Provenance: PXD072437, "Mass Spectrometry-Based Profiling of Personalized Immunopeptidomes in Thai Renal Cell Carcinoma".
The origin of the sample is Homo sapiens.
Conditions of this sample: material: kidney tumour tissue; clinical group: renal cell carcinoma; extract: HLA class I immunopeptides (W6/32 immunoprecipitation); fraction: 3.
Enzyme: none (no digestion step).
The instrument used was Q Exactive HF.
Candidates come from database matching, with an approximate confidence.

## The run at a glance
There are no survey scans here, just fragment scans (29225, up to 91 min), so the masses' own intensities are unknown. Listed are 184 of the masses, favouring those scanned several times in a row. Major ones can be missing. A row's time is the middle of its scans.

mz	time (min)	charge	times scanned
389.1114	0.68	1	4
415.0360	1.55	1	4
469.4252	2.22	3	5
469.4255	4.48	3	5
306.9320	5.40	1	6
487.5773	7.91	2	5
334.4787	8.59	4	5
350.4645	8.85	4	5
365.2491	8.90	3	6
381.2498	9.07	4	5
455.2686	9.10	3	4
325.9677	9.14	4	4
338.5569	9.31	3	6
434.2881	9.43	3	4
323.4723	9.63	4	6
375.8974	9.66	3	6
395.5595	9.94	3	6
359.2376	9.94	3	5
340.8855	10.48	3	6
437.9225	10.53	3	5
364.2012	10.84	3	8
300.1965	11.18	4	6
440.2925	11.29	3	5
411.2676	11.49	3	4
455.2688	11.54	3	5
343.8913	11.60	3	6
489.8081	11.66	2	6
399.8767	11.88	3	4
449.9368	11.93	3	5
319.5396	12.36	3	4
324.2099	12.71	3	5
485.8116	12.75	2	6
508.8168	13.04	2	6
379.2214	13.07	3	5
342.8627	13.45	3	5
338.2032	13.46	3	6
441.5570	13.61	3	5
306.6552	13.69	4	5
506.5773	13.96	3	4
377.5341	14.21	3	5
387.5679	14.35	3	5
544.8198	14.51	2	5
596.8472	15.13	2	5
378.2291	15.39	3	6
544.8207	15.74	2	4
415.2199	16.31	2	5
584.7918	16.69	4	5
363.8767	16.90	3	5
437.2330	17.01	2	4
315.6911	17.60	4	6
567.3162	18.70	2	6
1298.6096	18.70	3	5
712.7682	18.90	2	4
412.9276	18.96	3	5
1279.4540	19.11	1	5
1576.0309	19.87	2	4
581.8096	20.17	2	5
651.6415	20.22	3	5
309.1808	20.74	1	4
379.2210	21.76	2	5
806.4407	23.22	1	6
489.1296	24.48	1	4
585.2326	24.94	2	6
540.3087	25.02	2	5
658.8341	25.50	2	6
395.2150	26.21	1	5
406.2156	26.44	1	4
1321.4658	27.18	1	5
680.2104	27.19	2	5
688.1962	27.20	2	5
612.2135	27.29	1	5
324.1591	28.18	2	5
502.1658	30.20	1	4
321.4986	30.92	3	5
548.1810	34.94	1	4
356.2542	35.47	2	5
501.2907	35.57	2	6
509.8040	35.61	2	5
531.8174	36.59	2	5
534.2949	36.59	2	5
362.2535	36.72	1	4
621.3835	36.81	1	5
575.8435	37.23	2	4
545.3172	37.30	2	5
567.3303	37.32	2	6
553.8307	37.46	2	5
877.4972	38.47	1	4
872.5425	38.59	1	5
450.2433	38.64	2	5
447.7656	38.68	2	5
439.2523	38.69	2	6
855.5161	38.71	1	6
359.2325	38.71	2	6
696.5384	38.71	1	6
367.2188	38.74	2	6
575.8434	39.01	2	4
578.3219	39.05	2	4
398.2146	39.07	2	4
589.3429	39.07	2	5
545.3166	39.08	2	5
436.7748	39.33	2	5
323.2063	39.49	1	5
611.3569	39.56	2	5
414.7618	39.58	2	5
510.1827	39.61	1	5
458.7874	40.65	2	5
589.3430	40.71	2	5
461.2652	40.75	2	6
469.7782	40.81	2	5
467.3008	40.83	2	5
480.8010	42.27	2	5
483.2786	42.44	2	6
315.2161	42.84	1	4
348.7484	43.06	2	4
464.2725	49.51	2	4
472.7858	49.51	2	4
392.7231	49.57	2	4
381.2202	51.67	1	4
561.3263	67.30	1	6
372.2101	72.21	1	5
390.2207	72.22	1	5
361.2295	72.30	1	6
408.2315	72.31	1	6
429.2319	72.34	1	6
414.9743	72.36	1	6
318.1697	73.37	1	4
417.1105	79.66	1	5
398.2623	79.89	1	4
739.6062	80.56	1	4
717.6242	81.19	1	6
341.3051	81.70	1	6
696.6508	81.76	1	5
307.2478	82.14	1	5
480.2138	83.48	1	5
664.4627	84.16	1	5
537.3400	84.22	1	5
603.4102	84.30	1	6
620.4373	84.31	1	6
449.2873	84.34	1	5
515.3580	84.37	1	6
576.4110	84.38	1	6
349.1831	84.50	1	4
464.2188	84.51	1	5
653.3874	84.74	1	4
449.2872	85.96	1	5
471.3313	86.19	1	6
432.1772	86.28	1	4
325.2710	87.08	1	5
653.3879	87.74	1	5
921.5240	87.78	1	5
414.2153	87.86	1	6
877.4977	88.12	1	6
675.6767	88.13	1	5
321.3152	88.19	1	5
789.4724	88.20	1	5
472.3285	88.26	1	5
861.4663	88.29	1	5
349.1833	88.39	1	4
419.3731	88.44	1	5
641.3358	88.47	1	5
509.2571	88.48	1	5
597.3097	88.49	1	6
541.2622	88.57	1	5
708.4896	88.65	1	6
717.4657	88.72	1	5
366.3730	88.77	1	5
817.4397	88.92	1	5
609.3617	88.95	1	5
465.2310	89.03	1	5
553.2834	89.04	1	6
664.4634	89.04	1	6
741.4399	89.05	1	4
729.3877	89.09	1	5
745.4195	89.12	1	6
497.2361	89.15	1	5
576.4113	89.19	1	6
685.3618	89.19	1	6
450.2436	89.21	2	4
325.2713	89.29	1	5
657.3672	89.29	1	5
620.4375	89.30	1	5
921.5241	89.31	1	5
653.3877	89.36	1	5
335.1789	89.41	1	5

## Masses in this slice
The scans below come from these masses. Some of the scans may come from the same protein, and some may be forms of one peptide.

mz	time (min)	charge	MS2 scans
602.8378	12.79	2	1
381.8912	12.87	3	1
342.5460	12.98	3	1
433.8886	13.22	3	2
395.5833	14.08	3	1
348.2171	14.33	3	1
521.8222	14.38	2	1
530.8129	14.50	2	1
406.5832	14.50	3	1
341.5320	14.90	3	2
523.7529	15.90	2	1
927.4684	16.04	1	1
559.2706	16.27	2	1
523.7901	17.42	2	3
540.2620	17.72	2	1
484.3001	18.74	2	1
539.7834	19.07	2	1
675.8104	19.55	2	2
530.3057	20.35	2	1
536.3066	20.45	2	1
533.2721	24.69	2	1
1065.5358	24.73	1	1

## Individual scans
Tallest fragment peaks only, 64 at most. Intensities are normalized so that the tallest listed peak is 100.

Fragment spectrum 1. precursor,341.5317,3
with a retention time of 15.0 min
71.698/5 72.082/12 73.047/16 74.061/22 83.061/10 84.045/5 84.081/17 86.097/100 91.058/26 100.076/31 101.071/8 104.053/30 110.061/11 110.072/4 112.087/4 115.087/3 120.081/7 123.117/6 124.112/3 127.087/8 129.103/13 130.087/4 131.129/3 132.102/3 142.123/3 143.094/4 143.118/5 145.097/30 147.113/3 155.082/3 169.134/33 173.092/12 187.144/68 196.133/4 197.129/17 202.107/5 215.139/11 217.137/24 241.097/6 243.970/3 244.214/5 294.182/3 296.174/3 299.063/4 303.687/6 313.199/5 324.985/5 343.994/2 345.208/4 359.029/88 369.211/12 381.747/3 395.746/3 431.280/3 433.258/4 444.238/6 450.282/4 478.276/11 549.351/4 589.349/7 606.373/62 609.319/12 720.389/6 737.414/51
Explained peaks: 147.113: y1, 74.061: y1^2, 294.182: y2, 450.282: y3, 549.351: y4, 606.373: y5, 303.687: y5^2, 737.414: y6, 369.211: y6^2, 173.092: b2, 129.103: y1-H2O, 130.087: y1-NH3, 433.258: y3-NH3, 589.349: y5-NH3, 720.389: y6-NH3, 155.082: b2-H2O, 145.097: a2, 187.144: internal TI-CO, 197.129: internal TI-H2O, 215.139: internal TI, 313.199: internal GVR, 444.238: internal MGVR, 72.082: Imm-V, 84.081: Imm-K-NH3, 86.097: Imm-L/I, 104.053: Imm-M, 112.087: Imm-R-NH3, 120.081: Imm-F
Putative IDs:
1. ATIMGVRFK	0.99
From: Transmembrane protein 14A (TMEM14A, Q9Y6G1)

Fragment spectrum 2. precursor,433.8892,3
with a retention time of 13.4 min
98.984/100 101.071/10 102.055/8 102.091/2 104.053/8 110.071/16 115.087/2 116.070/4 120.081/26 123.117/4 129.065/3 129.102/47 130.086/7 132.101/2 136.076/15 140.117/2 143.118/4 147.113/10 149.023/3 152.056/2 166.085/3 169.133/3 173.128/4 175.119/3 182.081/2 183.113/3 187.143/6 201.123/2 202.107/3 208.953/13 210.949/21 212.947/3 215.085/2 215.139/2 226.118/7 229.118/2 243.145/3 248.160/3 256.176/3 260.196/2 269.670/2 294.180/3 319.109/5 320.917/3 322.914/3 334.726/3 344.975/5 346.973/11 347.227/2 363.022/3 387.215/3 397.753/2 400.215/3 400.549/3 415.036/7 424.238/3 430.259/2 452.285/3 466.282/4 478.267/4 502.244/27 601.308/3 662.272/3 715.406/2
Explained peaks: 166.085: y1, 294.180: y2, 256.176: b2, 387.215: b3, 502.244: b4, 601.308: b5, 101.071: Imm-Q, 104.053: Imm-M, 120.081: Imm-F, 136.076: Imm-Y
Putative IDs:
1. RVMDVQYNKF	0.98
From: MHC class II transactivator (CIITA, P33076)

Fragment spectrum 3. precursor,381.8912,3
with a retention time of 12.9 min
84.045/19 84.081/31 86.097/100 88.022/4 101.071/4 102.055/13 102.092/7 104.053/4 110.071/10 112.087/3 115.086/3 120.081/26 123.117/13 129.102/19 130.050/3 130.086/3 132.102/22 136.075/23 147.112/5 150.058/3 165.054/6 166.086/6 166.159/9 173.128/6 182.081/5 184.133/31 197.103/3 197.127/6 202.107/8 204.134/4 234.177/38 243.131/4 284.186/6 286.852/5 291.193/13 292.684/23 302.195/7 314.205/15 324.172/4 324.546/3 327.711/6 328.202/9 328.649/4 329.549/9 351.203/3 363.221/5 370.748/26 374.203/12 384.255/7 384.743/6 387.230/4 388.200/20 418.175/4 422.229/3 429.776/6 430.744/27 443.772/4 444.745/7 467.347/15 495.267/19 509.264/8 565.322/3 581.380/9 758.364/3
Explained peaks: 387.230: y7^2, 314.205: b3, 292.684: b6^2, 328.202: b7^2, 384.743: b8^2, 173.128: a2, 86.097: Imm-L/I
Putative IDs:
1. TVLGGRALSNR	0.45
From: G0/G1 switch protein 2 (G0S2, P27469), if the peptide is right

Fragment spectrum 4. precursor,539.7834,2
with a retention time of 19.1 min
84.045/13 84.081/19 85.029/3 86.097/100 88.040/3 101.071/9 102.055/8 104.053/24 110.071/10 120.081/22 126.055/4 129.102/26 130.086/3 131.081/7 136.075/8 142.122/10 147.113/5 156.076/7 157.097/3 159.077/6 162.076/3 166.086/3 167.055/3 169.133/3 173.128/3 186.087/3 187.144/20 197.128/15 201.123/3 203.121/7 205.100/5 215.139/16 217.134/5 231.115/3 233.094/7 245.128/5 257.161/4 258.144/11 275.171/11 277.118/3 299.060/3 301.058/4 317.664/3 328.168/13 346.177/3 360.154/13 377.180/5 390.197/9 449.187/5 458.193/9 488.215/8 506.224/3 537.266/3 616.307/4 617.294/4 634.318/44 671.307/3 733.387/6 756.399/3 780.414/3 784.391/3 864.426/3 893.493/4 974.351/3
Explained peaks: 147.113: y1, 275.171: y2, 390.197: y3, 537.266: y4, 634.318: y5, 317.664: y5^2, 733.387: y6, 864.426: y7, 215.139: b2, 346.177: b3, 129.102: y1-H2O, 130.086: y1-NH3, 257.161: y2-H2O, 258.144: y2-NH3, 616.307: y5-H2O, 617.294: y5-NH3, 197.128: b2-H2O, 328.168: b3-H2O, 187.144: a2, 203.121: internal MV-CO, 205.100: internal TM-CO, 217.134: internal PF-CO, 231.115: internal MV, 233.094: internal TM, 245.128: internal PF, 360.154: internal PFD, 488.215: internal PFDQ, 84.045: Imm-Q-NH3, 84.081: Imm-K-NH3, 86.097: Imm-L/I, 88.040: Imm-D, 101.071: Imm-Q, 104.053: Imm-M, 120.081: Imm-F
Putative IDs:
1. ITMVPFDQK	0.99
From: Rho GTPase-activating protein 26 (ARHGAP26, Q9UNA1)

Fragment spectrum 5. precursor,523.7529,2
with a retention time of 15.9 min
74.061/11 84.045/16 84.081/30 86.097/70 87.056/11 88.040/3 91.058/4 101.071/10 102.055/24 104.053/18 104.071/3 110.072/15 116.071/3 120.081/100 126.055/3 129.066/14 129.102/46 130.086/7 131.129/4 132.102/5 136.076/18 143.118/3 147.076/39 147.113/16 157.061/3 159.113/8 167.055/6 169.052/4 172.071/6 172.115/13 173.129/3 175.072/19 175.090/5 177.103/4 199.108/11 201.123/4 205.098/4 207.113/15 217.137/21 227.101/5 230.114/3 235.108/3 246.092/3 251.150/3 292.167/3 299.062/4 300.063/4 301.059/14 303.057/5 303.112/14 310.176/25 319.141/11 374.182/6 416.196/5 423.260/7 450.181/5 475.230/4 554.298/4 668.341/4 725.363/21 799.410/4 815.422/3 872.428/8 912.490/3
Explained peaks: 147.113: y1, 310.176: y2, 423.260: y3, 554.298: y4, 668.341: y5, 725.363: y6, 872.428: y7, 175.072: b2, 129.102: y1-H2O, 130.086: y1-NH3, 292.167: y2-H2O, 157.061: b2-H2O, 147.076: a2, 172.071: internal GN, 177.103: internal FG-CO, 205.098: internal FG, 207.113: internal SF-CO, 235.108: internal SF, 246.092: internal NM, 303.112: internal GNM, 319.141: internal FGN, 416.196: internal GNMI, 450.181: internal FGNM, 84.081: Imm-K-NH3, 86.097: Imm-L/I, 87.056: Imm-N, 104.053: Imm-M, 120.081: Imm-F, 136.076: Imm-Y
Putative IDs:
1. SSFGNMIYK	0.99
From: Pantothenate kinase 3 (PANK3, Q9H999)

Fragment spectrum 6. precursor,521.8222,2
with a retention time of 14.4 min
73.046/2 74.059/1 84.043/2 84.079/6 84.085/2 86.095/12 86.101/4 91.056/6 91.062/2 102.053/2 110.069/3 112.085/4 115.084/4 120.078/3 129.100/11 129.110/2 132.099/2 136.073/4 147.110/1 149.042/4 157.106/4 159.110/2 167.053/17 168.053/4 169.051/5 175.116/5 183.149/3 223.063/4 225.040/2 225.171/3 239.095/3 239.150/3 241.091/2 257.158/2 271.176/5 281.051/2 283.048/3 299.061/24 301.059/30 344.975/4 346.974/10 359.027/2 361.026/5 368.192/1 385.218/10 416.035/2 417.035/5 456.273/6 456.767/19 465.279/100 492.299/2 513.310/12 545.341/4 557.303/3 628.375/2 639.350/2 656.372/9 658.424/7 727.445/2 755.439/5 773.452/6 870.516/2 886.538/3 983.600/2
Explained peaks: no assignments
Putative IDs: no peptide assigned

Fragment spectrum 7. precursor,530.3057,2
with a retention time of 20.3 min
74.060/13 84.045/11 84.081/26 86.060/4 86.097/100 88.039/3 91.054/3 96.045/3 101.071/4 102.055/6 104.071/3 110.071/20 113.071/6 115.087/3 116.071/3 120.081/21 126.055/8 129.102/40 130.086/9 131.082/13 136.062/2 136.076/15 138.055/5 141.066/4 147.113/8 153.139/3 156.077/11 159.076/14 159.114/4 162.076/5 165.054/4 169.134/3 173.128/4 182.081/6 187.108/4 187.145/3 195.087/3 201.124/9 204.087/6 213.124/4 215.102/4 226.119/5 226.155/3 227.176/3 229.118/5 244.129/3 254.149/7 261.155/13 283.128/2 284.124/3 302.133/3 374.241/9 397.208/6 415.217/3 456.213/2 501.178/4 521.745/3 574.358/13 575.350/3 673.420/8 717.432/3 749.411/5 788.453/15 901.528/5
Explained peaks: 147.113: y1, 261.155: y2, 374.241: y3, 574.358: y5, 673.420: y6, 788.453: y7, 901.528: y8, 159.076: b2, 129.102: y1-H2O, 130.086: y1-NH3, 244.129: y2-NH3, 141.066: b2-H2O, 254.149: b3-H2O, 131.082: a2, 159.114: internal VS-CO, 173.128: internal SL-CO, 187.108: internal VS, 201.124: internal SL, 215.102: internal DV, 227.176: internal LL, 229.118: internal LD, 284.124: internal DVS-H2O, 302.133: internal DVS, 415.217: internal LDVS, 74.060: Imm-T, 84.081: Imm-K-NH3, 86.097: Imm-L/I, 88.039: Imm-D
Putative IDs:
1. GTLDVSLLNK	0.99
From: Heat shock 70 kDa protein 13 (HSPA13, P48723)

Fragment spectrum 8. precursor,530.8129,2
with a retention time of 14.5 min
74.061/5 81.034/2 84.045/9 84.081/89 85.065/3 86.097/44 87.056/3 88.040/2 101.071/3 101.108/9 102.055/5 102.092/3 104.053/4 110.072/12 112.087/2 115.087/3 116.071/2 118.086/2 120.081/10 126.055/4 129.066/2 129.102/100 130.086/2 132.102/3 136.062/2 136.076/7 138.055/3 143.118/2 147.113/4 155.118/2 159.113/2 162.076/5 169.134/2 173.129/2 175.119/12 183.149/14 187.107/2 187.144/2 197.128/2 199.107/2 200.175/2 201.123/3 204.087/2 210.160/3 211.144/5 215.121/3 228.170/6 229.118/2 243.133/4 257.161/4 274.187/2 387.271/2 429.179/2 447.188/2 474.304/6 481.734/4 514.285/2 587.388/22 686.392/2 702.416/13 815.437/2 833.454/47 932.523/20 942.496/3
Explained peaks: 175.119: y1, 274.187: y2, 387.271: y3, 474.304: y4, 587.388: y5, 702.416: y6, 833.454: y7, 932.523: y8, 228.170: b2, 257.161: y2-NH3, 815.437: y7-H2O, 210.160: b2-H2O, 211.144: b2-NH3, 101.108: a1, 200.175: a2, 447.188: internal MDLS, 84.081: Imm-K-NH3, 86.097: Imm-L/I, 88.040: Imm-D, 104.053: Imm-M, 112.087: Imm-R-NH3
Putative IDs:
1. KVMDLSIVR	0.99
From: Nuclear factor NF-kappa-B p100 subunit (NFKB2, Q00653)

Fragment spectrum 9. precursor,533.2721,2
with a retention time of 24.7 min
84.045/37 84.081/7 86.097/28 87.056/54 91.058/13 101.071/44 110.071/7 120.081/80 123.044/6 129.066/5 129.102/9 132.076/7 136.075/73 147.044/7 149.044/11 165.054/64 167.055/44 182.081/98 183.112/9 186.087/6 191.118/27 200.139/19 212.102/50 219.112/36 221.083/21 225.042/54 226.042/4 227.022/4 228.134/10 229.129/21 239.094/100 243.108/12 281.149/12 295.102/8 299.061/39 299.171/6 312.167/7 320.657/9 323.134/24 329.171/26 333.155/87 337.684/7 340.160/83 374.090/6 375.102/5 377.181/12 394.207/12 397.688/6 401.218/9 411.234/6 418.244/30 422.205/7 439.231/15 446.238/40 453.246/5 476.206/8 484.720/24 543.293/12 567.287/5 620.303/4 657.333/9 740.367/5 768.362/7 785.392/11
Explained peaks: 182.081: y1, 281.149: y2, 620.303: y5, 219.112: b2, 333.155: b3, 446.238: b4, 543.293: b5, 657.333: b6, 785.392: b7, 768.362: b7-NH3, 191.118: a2, 418.244: a4, 299.171: internal ANL, 340.160: internal PNQ, 439.231: internal NLPN, 453.246: internal LPNQ, 84.045: Imm-Q-NH3, 86.097: Imm-L/I, 87.056: Imm-N, 101.071: Imm-Q, 120.081: Imm-F, 136.075: Imm-Y
Putative IDs:
1. FANLPNQVY	0.99
From: Septin-7 (SEPTIN7, Q16181)

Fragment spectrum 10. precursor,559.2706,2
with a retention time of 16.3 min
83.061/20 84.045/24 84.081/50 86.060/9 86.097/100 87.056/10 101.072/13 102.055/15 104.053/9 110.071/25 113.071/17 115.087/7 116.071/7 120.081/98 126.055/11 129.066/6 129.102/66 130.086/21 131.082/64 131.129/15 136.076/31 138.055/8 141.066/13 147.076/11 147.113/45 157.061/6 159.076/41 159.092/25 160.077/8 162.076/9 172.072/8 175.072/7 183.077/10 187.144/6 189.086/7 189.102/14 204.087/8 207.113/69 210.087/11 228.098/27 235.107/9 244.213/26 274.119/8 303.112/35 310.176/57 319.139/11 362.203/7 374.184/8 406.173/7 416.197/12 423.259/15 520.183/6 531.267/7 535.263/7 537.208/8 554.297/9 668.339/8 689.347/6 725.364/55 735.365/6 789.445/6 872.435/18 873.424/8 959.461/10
Against scan 5, the neutral mass is about 71.04 Da heavier. The peaks in common include that scan's y1, y2, y3, y4, y5, y6 and y7.
Explained peaks: 147.113: y1, 310.176: y2, 423.259: y3, 554.297: y4, 668.339: y5, 725.364: y6, 872.435: y7, 959.461: y8, 159.076: b2, 129.102: y1-H2O, 130.086: y1-NH3, 141.066: b2-H2O, 228.098: b3-H2O, 131.082: a2, 147.076: internal SS-CO, 157.061: internal SS-H2O, 172.072: internal GN, 175.072: internal SS, 207.113: internal SF-CO, 235.107: internal SF, 303.112: internal GNM, 319.139: internal FGN, 406.173: internal SFGN, 416.197: internal GNMI, 84.081: Imm-K-NH3, 86.097: Imm-L/I, 87.056: Imm-N, 104.053: Imm-M, 120.081: Imm-F, 136.076: Imm-Y
Putative IDs:
1. ASSFGNMIYK	0.99
From: Pantothenate kinase 3 (PANK3, Q9H999)

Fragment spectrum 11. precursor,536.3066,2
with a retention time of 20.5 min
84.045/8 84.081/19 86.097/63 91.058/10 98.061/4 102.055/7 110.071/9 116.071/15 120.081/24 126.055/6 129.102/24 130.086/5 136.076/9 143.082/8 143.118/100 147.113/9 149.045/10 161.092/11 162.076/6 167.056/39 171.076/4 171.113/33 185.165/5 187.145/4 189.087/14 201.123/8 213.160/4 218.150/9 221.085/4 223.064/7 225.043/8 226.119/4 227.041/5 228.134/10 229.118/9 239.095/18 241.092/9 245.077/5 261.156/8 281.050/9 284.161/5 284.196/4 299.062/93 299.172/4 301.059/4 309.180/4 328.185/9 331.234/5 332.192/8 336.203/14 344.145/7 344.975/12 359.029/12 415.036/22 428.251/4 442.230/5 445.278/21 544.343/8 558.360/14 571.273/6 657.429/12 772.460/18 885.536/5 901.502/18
Explained peaks: 147.113: y1, 218.150: y2, 331.234: y3, 445.278: y4, 558.360: y5, 657.429: y6, 772.460: y7, 901.502: y8, 171.113: b2, 129.102: y1-H2O, 130.086: y1-NH3, 201.123: y2-NH3, 428.251: y4-NH3, 143.118: a2, 299.172: internal NIA, 328.185: internal DVL, 344.145: internal VED, 442.230: internal DVLN, 84.045: Imm-E-H2O, 84.081: Imm-K-NH3, 86.097: Imm-L/I, 102.055: Imm-E
Putative IDs:
1. AVEDVLNIAK	0.99
From: NAD kinase 2, mitochondrial (NADK2, Q4G0N4)

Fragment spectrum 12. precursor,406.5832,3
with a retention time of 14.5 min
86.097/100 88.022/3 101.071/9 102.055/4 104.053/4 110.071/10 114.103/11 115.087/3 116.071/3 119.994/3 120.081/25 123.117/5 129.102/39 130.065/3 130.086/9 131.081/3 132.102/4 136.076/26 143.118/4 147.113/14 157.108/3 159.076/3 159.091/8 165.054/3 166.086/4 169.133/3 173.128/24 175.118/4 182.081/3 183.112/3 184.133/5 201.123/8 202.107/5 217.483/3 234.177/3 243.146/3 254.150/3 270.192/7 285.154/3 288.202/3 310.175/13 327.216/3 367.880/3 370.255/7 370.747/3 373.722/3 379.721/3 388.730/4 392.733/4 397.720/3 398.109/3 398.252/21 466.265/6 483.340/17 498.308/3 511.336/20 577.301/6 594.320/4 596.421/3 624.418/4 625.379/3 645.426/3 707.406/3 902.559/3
Explained peaks: 147.113: y1, 310.175: y2, 466.265: y4, 594.320: y5, 707.406: y6, 327.216: b3, 398.252: b4, 511.336: b5, 624.418: b6, 129.102: y1-H2O, 130.086: y1-NH3, 577.301: y5-NH3, 120.081: b2-NH3^2, 370.255: a4, 483.340: a5, 596.421: a6, 285.154: internal QGV, 86.097: Imm-L/I, 101.071: Imm-Q, 136.076: Imm-Y
Putative IDs:
1. RVAAILQGVYK	0.99
From: Acyl-CoA dehydrogenase family member 10 (ACAD10, Q6JQN1)

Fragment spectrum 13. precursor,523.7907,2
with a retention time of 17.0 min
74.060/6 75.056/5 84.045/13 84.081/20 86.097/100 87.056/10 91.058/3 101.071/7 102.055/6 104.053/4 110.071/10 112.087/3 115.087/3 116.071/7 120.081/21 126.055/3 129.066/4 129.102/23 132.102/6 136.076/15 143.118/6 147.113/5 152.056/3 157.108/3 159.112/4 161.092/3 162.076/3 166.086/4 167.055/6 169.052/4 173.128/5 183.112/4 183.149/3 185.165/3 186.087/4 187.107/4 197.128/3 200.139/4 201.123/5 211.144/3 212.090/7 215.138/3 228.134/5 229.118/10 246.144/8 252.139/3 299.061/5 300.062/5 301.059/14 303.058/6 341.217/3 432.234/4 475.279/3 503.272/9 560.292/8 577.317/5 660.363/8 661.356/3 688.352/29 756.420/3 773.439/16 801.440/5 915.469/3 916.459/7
Explained peaks: 132.102: y1, 246.144: y2, 432.234: b3, 503.272: b4, 252.139: b4^2, 560.292: b5, 688.352: b6, 801.440: b7, 915.469: b8, 228.134: y2-H2O, 229.118: y2-NH3, 341.217: y3-H2O, 475.279: a4, 773.439: a7, 129.066: internal AG, 186.087: internal GQ, 84.045: Imm-Q-NH3, 86.097: Imm-L/I, 87.056: Imm-N, 101.071: Imm-Q, 112.087: Imm-R-NH3, 120.081: Imm-F
Putative IDs:
1. RQFAGQINL	0.99
From: StAR-related lipid transfer protein 8 (STARD8, Q92502)

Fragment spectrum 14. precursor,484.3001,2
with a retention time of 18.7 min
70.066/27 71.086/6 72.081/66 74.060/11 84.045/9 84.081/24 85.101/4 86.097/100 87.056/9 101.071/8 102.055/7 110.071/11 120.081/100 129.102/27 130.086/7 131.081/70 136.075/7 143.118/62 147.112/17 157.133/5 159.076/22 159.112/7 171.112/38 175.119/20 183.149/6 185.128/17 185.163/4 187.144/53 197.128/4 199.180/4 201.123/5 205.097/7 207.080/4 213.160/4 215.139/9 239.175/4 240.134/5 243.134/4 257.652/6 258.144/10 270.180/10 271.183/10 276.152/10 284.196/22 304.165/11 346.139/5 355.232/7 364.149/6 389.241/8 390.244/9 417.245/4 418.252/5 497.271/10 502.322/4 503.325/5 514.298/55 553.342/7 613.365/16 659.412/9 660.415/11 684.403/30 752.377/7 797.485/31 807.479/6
Explained peaks: 175.119: y1, 417.245: y3, 514.298: y4, 257.652: y4^2, 613.365: y5, 684.403: y6, 797.485: y7, 171.112: b2, 284.196: b3, 355.232: b4, 497.271: y4-NH3, 390.244: y7-H2O^2, 143.118: a2, 157.133: internal LA-CO, 185.128: internal LA, 185.163: internal VL-CO, 197.128: internal VP, 213.160: internal VL, 215.139: internal LE-CO, 243.134: internal LE, 70.066: Imm-P, 72.081: Imm-V, 84.045: Imm-E-H2O, 86.097: Imm-L/I, 102.055: Imm-E
Putative IDs:
1. AVLAVPLER	0.99
From: Nucleobindin-1 (NUCB1, Q02818)

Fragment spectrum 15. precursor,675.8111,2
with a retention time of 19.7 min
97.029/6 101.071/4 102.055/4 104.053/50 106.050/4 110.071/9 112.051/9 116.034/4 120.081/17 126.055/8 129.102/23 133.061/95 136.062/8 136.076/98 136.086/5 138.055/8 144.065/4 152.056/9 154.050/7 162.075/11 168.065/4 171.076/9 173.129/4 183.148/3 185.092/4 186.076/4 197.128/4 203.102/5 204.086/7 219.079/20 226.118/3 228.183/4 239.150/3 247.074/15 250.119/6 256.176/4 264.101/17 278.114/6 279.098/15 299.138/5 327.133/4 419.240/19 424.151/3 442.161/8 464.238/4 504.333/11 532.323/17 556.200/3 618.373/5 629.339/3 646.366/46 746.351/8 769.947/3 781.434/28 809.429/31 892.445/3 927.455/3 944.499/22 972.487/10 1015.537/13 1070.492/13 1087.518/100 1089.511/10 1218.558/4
Explained peaks: 133.061: y1, 264.101: y2, 256.176: b2, 419.240: b3, 532.323: b4, 646.366: b5, 809.429: b6, 972.487: b7, 1087.518: b8, 1218.558: b9, 116.034: y1-NH3, 247.074: y2-NH3, 239.150: b2-NH3, 629.339: b5-NH3, 1070.492: b8-NH3, 228.183: a2, 618.373: a5, 781.434: a6, 944.499: a7, 250.119: internal NY-CO, 278.114: internal NY, 279.098: internal YD, 299.138: internal YY-CO, 327.133: internal YY, 442.161: internal YYD, 556.200: internal NYYD, 104.053: Imm-M, 136.076: Imm-Y
Putative IDs:
1. RVYINYYDMN	0.99
From: Macrophage migration inhibitory factor (MIF, P14174)

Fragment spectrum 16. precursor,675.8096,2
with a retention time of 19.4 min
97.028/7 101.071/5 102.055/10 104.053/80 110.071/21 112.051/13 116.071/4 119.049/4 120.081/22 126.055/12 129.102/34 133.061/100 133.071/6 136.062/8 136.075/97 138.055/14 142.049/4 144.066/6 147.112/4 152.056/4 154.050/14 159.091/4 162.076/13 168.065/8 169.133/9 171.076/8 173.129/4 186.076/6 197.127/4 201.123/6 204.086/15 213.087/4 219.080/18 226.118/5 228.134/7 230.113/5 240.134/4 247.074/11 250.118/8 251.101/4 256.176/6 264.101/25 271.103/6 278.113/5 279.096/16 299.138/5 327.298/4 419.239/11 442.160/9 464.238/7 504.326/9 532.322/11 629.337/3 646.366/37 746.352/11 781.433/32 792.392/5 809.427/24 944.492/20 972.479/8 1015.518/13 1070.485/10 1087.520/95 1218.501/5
The same precursor as scan 15 and at about the same time. The peaks in common include scan 15's b2, b3, b4, b5, b6, b8, y1 and y2.
Explained peaks: 133.061: y1, 264.101: y2, 256.176: b2, 419.239: b3, 532.322: b4, 646.366: b5, 809.427: b6, 1087.520: b8, 247.074: y2-NH3, 629.337: b5-NH3, 1070.485: b8-NH3, 504.326: a4, 781.433: a6, 228.134: internal IN, 250.118: internal NY-CO, 251.101: internal YD-CO, 278.113: internal NY, 279.096: internal YD, 442.160: internal YYD, 104.053: Imm-M, 136.075: Imm-Y
Putative IDs:
1. RVYINYYDMN	0.99
From: Macrophage migration inhibitory factor (MIF, P14174)

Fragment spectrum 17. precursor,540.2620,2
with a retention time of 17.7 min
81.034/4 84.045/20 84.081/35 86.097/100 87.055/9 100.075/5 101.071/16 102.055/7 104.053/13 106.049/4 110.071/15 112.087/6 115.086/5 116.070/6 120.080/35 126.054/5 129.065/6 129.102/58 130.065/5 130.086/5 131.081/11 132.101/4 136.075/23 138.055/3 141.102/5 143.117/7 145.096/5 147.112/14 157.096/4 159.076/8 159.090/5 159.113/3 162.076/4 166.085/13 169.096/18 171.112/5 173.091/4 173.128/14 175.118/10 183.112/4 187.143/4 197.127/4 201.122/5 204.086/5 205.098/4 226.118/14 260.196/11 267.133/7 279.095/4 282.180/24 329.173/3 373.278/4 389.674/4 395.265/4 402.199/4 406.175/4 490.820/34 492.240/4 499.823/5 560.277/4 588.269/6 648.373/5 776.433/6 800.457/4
Explained peaks: 166.085: y1, 267.133: y2, 492.240: y4, 159.076: b2, 402.199: b4, 588.269: b5, 131.081: a2, 560.277: a5, 84.045: Imm-Q-NH3, 84.081: Imm-K-NH3, 101.071: Imm-Q, 120.080: Imm-F, 159.090: Imm-W
Putative IDs:
1. SAKDWPQTF	0.90
From: Trafficking protein particle complex subunit 9 (TRAPPC9, Q96Q05)

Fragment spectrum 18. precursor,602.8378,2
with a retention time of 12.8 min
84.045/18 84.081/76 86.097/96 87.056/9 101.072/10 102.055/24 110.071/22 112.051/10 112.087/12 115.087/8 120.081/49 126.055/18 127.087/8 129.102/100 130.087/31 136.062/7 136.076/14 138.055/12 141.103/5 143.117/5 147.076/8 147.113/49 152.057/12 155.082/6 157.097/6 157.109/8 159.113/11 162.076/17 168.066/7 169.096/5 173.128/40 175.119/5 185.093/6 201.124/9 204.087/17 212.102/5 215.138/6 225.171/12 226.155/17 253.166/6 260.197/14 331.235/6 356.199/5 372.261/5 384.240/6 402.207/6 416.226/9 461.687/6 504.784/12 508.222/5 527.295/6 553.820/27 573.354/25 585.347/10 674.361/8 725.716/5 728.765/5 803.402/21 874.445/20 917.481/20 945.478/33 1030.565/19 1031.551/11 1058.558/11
Explained peaks: 147.113: y1, 260.197: y2, 331.235: y3, 527.295: b4, 674.361: b5, 803.402: b6, 402.207: b6^2, 874.445: b7, 945.478: b8, 1058.558: b9, 129.102: y1-H2O, 130.087: y1-NH3, 917.481: y8-H2O, 1030.565: y9-H2O, 1031.551: y9-NH3, 253.166: b2-NH3, 84.045: Imm-E-H2O, 84.081: Imm-K-NH3, 86.097: Imm-L/I, 101.072: Imm-Q, 102.055: Imm-E, 112.087: Imm-R-NH3, 120.081: Imm-F
Putative IDs:
1. RIQEFEAALK	0.99
From: Pericentrin (PCNT, O95613)

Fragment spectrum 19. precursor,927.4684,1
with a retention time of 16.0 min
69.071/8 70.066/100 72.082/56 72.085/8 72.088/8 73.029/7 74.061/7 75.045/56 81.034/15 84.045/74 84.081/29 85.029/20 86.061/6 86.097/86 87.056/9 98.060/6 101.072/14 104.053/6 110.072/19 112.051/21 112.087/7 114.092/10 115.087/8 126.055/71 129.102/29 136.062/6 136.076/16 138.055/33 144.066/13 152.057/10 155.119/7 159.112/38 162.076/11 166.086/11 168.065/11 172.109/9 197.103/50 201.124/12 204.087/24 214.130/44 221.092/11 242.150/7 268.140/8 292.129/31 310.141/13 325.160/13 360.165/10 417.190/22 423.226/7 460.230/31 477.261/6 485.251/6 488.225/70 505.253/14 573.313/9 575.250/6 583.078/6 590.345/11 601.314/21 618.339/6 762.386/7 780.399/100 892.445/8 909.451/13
Explained peaks: 166.086: y1, 310.141: y3, 423.226: y4, 214.130: b2, 505.253: b5, 618.339: b6, 762.386: b8, 292.129: y3-H2O, 417.190: b4-NH3, 488.225: b5-NH3, 601.314: b6-NH3, 477.261: a5, 590.345: a6, 909.451: p-H2O, 242.150: internal GAI, 86.097: Imm-L/I, 112.087: Imm-R-NH3, 136.076: Imm-Y
Putative IDs:
1. GRYGAISGF	0.98
From: NEDD4 family-interacting protein 1 (NDFIP1, Q9BT67)

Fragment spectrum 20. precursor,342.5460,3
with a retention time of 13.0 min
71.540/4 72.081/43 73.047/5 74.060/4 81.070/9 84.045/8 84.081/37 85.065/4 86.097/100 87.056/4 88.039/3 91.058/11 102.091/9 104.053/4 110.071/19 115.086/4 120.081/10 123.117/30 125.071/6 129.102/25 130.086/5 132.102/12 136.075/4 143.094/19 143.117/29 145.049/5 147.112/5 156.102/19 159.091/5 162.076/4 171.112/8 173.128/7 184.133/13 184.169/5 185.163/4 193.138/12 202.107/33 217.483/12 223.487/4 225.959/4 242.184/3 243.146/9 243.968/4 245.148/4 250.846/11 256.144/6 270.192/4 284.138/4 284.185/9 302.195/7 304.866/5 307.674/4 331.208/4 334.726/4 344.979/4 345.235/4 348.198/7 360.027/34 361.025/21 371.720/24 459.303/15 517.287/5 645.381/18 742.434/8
Explained peaks: 147.112: y1, 74.060: y1^2, 459.303: y4, 645.381: y5, 742.434: y6, 371.720: y6^2, 171.112: b2, 129.102: y1-H2O, 130.086: y1-NH3, 143.117: a2, 72.081: Imm-V, 84.081: Imm-K-NH3, 86.097: Imm-L/I, 159.091: Imm-W
Putative IDs:
1. AVIPWGVRK	0.99
From: Beta-klotho (KLB, Q86Z14)

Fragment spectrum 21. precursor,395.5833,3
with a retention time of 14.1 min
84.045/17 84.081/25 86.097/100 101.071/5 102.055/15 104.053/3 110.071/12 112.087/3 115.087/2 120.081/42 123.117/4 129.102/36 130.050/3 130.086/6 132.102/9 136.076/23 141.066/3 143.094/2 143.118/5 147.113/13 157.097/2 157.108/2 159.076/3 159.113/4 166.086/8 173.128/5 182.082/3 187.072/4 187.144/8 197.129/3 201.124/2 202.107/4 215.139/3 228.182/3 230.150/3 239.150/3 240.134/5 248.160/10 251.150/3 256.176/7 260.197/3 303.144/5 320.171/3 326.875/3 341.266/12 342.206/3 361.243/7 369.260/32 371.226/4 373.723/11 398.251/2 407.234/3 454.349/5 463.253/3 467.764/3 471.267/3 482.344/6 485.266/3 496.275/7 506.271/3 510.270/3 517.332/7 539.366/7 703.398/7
Explained peaks: 147.113: y1, 248.160: y2, 361.243: y3, 517.332: y5, 703.398: y7, 256.176: b2, 369.260: b3, 482.344: b4, 539.366: b5, 129.102: y1-H2O, 130.086: y1-NH3, 230.150: y2-H2O, 239.150: b2-NH3, 120.081: b2-NH3^2, 228.182: a2, 341.266: a3, 454.349: a4, 157.097: internal GV, 159.076: internal GE-CO, 187.072: internal GE, 187.144: internal LT-CO, 197.129: internal LT-H2O, 215.139: internal LT, 371.226: internal GVLT, 84.045: Imm-E-H2O, 84.081: Imm-K-NH3, 86.097: Imm-L/I, 102.055: Imm-E, 112.087: Imm-R-NH3
Putative IDs:
1. RVLLGEGVLTK	0.50
2. RVLIGEGVLTK	0.50
From: Pleckstrin homology domain-containing family F member 1 (PLEKHF1, Q96S99) (or a close relative)

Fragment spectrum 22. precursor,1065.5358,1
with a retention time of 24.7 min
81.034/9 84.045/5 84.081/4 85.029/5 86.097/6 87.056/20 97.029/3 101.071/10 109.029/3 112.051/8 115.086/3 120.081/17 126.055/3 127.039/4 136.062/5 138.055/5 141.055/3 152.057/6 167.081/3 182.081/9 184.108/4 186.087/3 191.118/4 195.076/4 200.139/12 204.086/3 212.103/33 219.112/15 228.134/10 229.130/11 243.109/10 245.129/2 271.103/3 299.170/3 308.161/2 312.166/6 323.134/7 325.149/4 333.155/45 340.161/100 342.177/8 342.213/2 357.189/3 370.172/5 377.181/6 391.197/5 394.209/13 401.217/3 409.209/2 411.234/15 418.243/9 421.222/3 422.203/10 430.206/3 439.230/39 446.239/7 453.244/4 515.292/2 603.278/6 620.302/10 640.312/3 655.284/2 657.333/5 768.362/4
Same neutral mass as scan 9, at another charge and at about the same time. The peaks in common include that scan's b2, b3, b4, b6, y1 and y5.
Explained peaks: 182.081: y1, 409.209: y3, 620.302: y5, 219.112: b2, 333.155: b3, 446.239: b4, 657.333: b6, 391.197: y3-H2O, 603.278: y5-NH3, 640.312: b6-NH3, 768.362: b7-NH3, 191.118: a2, 418.243: a4, 299.170: internal ANL, 340.161: internal PNQ, 342.177: internal NQV, 439.230: internal NLPN, 453.244: internal LPNQ, 84.045: Imm-Q-NH3, 86.097: Imm-L/I, 87.056: Imm-N, 101.071: Imm-Q, 120.081: Imm-F
Putative IDs:
1. FANLPNQVY	0.98
From: Septin-7 (SEPTIN7, Q16181)

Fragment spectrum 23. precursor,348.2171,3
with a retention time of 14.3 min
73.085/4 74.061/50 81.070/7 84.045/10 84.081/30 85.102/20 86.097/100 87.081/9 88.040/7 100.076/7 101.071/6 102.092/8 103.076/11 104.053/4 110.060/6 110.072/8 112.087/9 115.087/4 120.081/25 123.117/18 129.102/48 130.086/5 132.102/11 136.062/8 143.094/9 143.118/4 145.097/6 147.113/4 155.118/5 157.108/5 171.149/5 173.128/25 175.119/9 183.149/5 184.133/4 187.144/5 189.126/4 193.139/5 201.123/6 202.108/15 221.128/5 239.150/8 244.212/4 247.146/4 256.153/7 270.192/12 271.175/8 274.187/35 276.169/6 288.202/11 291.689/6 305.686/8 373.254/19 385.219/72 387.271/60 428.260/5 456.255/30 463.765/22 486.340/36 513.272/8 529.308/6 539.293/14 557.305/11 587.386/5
Explained peaks: 132.102: y1, 288.202: y2, 387.271: y3, 486.340: y4, 587.386: y5, 270.192: b2, 385.219: b3, 456.255: b4, 557.305: b5, 271.175: y2-NH3, 539.293: b5-H2O, 428.260: a4, 529.308: a5, 74.061: Imm-T, 86.097: Imm-L/I, 88.040: Imm-D, 112.087: Imm-R-NH3
Putative IDs:
1. RIDATVVRI	0.99
From: CUB domain-containing protein 1 (CDCP1, Q9H5V8)

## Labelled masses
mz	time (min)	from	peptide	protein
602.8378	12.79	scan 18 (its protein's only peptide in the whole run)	RIQEFEAALK	PCNT (rests on one peptide)
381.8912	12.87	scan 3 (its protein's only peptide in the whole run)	TVLGGRALSNR (only a guess)	G0S2, if the peptide is right (rests on one peptide)
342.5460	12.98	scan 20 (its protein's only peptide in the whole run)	AVIPWGVRK	KLB (rests on one peptide)
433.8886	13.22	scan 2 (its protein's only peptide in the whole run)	RVMDVQYNKF	CIITA (rests on one peptide)
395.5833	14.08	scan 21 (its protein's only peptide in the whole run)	RVLLGEGVLTK (I or L uncertain)	PLEKHF1 (or a close relative) (rests on one peptide)
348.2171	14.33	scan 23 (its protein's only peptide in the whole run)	RIDATVVRI	CDCP1 (rests on one peptide)
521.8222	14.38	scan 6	unknown	-
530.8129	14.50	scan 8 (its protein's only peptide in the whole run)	KVMDLSIVR	NFKB2 (rests on one peptide)
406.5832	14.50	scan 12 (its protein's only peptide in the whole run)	RVAAILQGVYK	ACAD10 (rests on one peptide)
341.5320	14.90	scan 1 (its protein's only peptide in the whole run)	ATIMGVRFK	TMEM14A (rests on one peptide)
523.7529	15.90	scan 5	SSFGNMIYK	PANK3
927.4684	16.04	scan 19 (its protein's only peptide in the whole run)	GRYGAISGF	NDFIP1 (rests on one peptide)
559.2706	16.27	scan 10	ASSFGNMIYK	PANK3
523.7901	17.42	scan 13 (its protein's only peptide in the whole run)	RQFAGQINL	STARD8 (rests on one peptide)
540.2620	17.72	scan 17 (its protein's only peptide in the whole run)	SAKDWPQTF	TRAPPC9 (rests on one peptide)
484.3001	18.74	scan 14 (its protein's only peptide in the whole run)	AVLAVPLER	NUCB1 (rests on one peptide)
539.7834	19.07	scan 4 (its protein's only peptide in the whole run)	ITMVPFDQK	ARHGAP26 (rests on one peptide)
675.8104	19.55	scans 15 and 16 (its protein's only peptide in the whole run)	RVYINYYDMN	MIF (rests on one peptide)
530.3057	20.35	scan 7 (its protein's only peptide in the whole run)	GTLDVSLLNK	HSPA13 (rests on one peptide)
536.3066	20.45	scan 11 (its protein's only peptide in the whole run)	AVEDVLNIAK	NADK2 (rests on one peptide)
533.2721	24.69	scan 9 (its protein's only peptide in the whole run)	FANLPNQVY	SEPTIN7 (rests on one peptide)
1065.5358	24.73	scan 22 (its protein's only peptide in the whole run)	FANLPNQVY	SEPTIN7 (rests on one peptide)

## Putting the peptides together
- Scans 5 and 10: 2 peptides of Pantothenate kinase 3 (PANK3, Q9H999). These scans cover residues 269-278 of its 370 residues.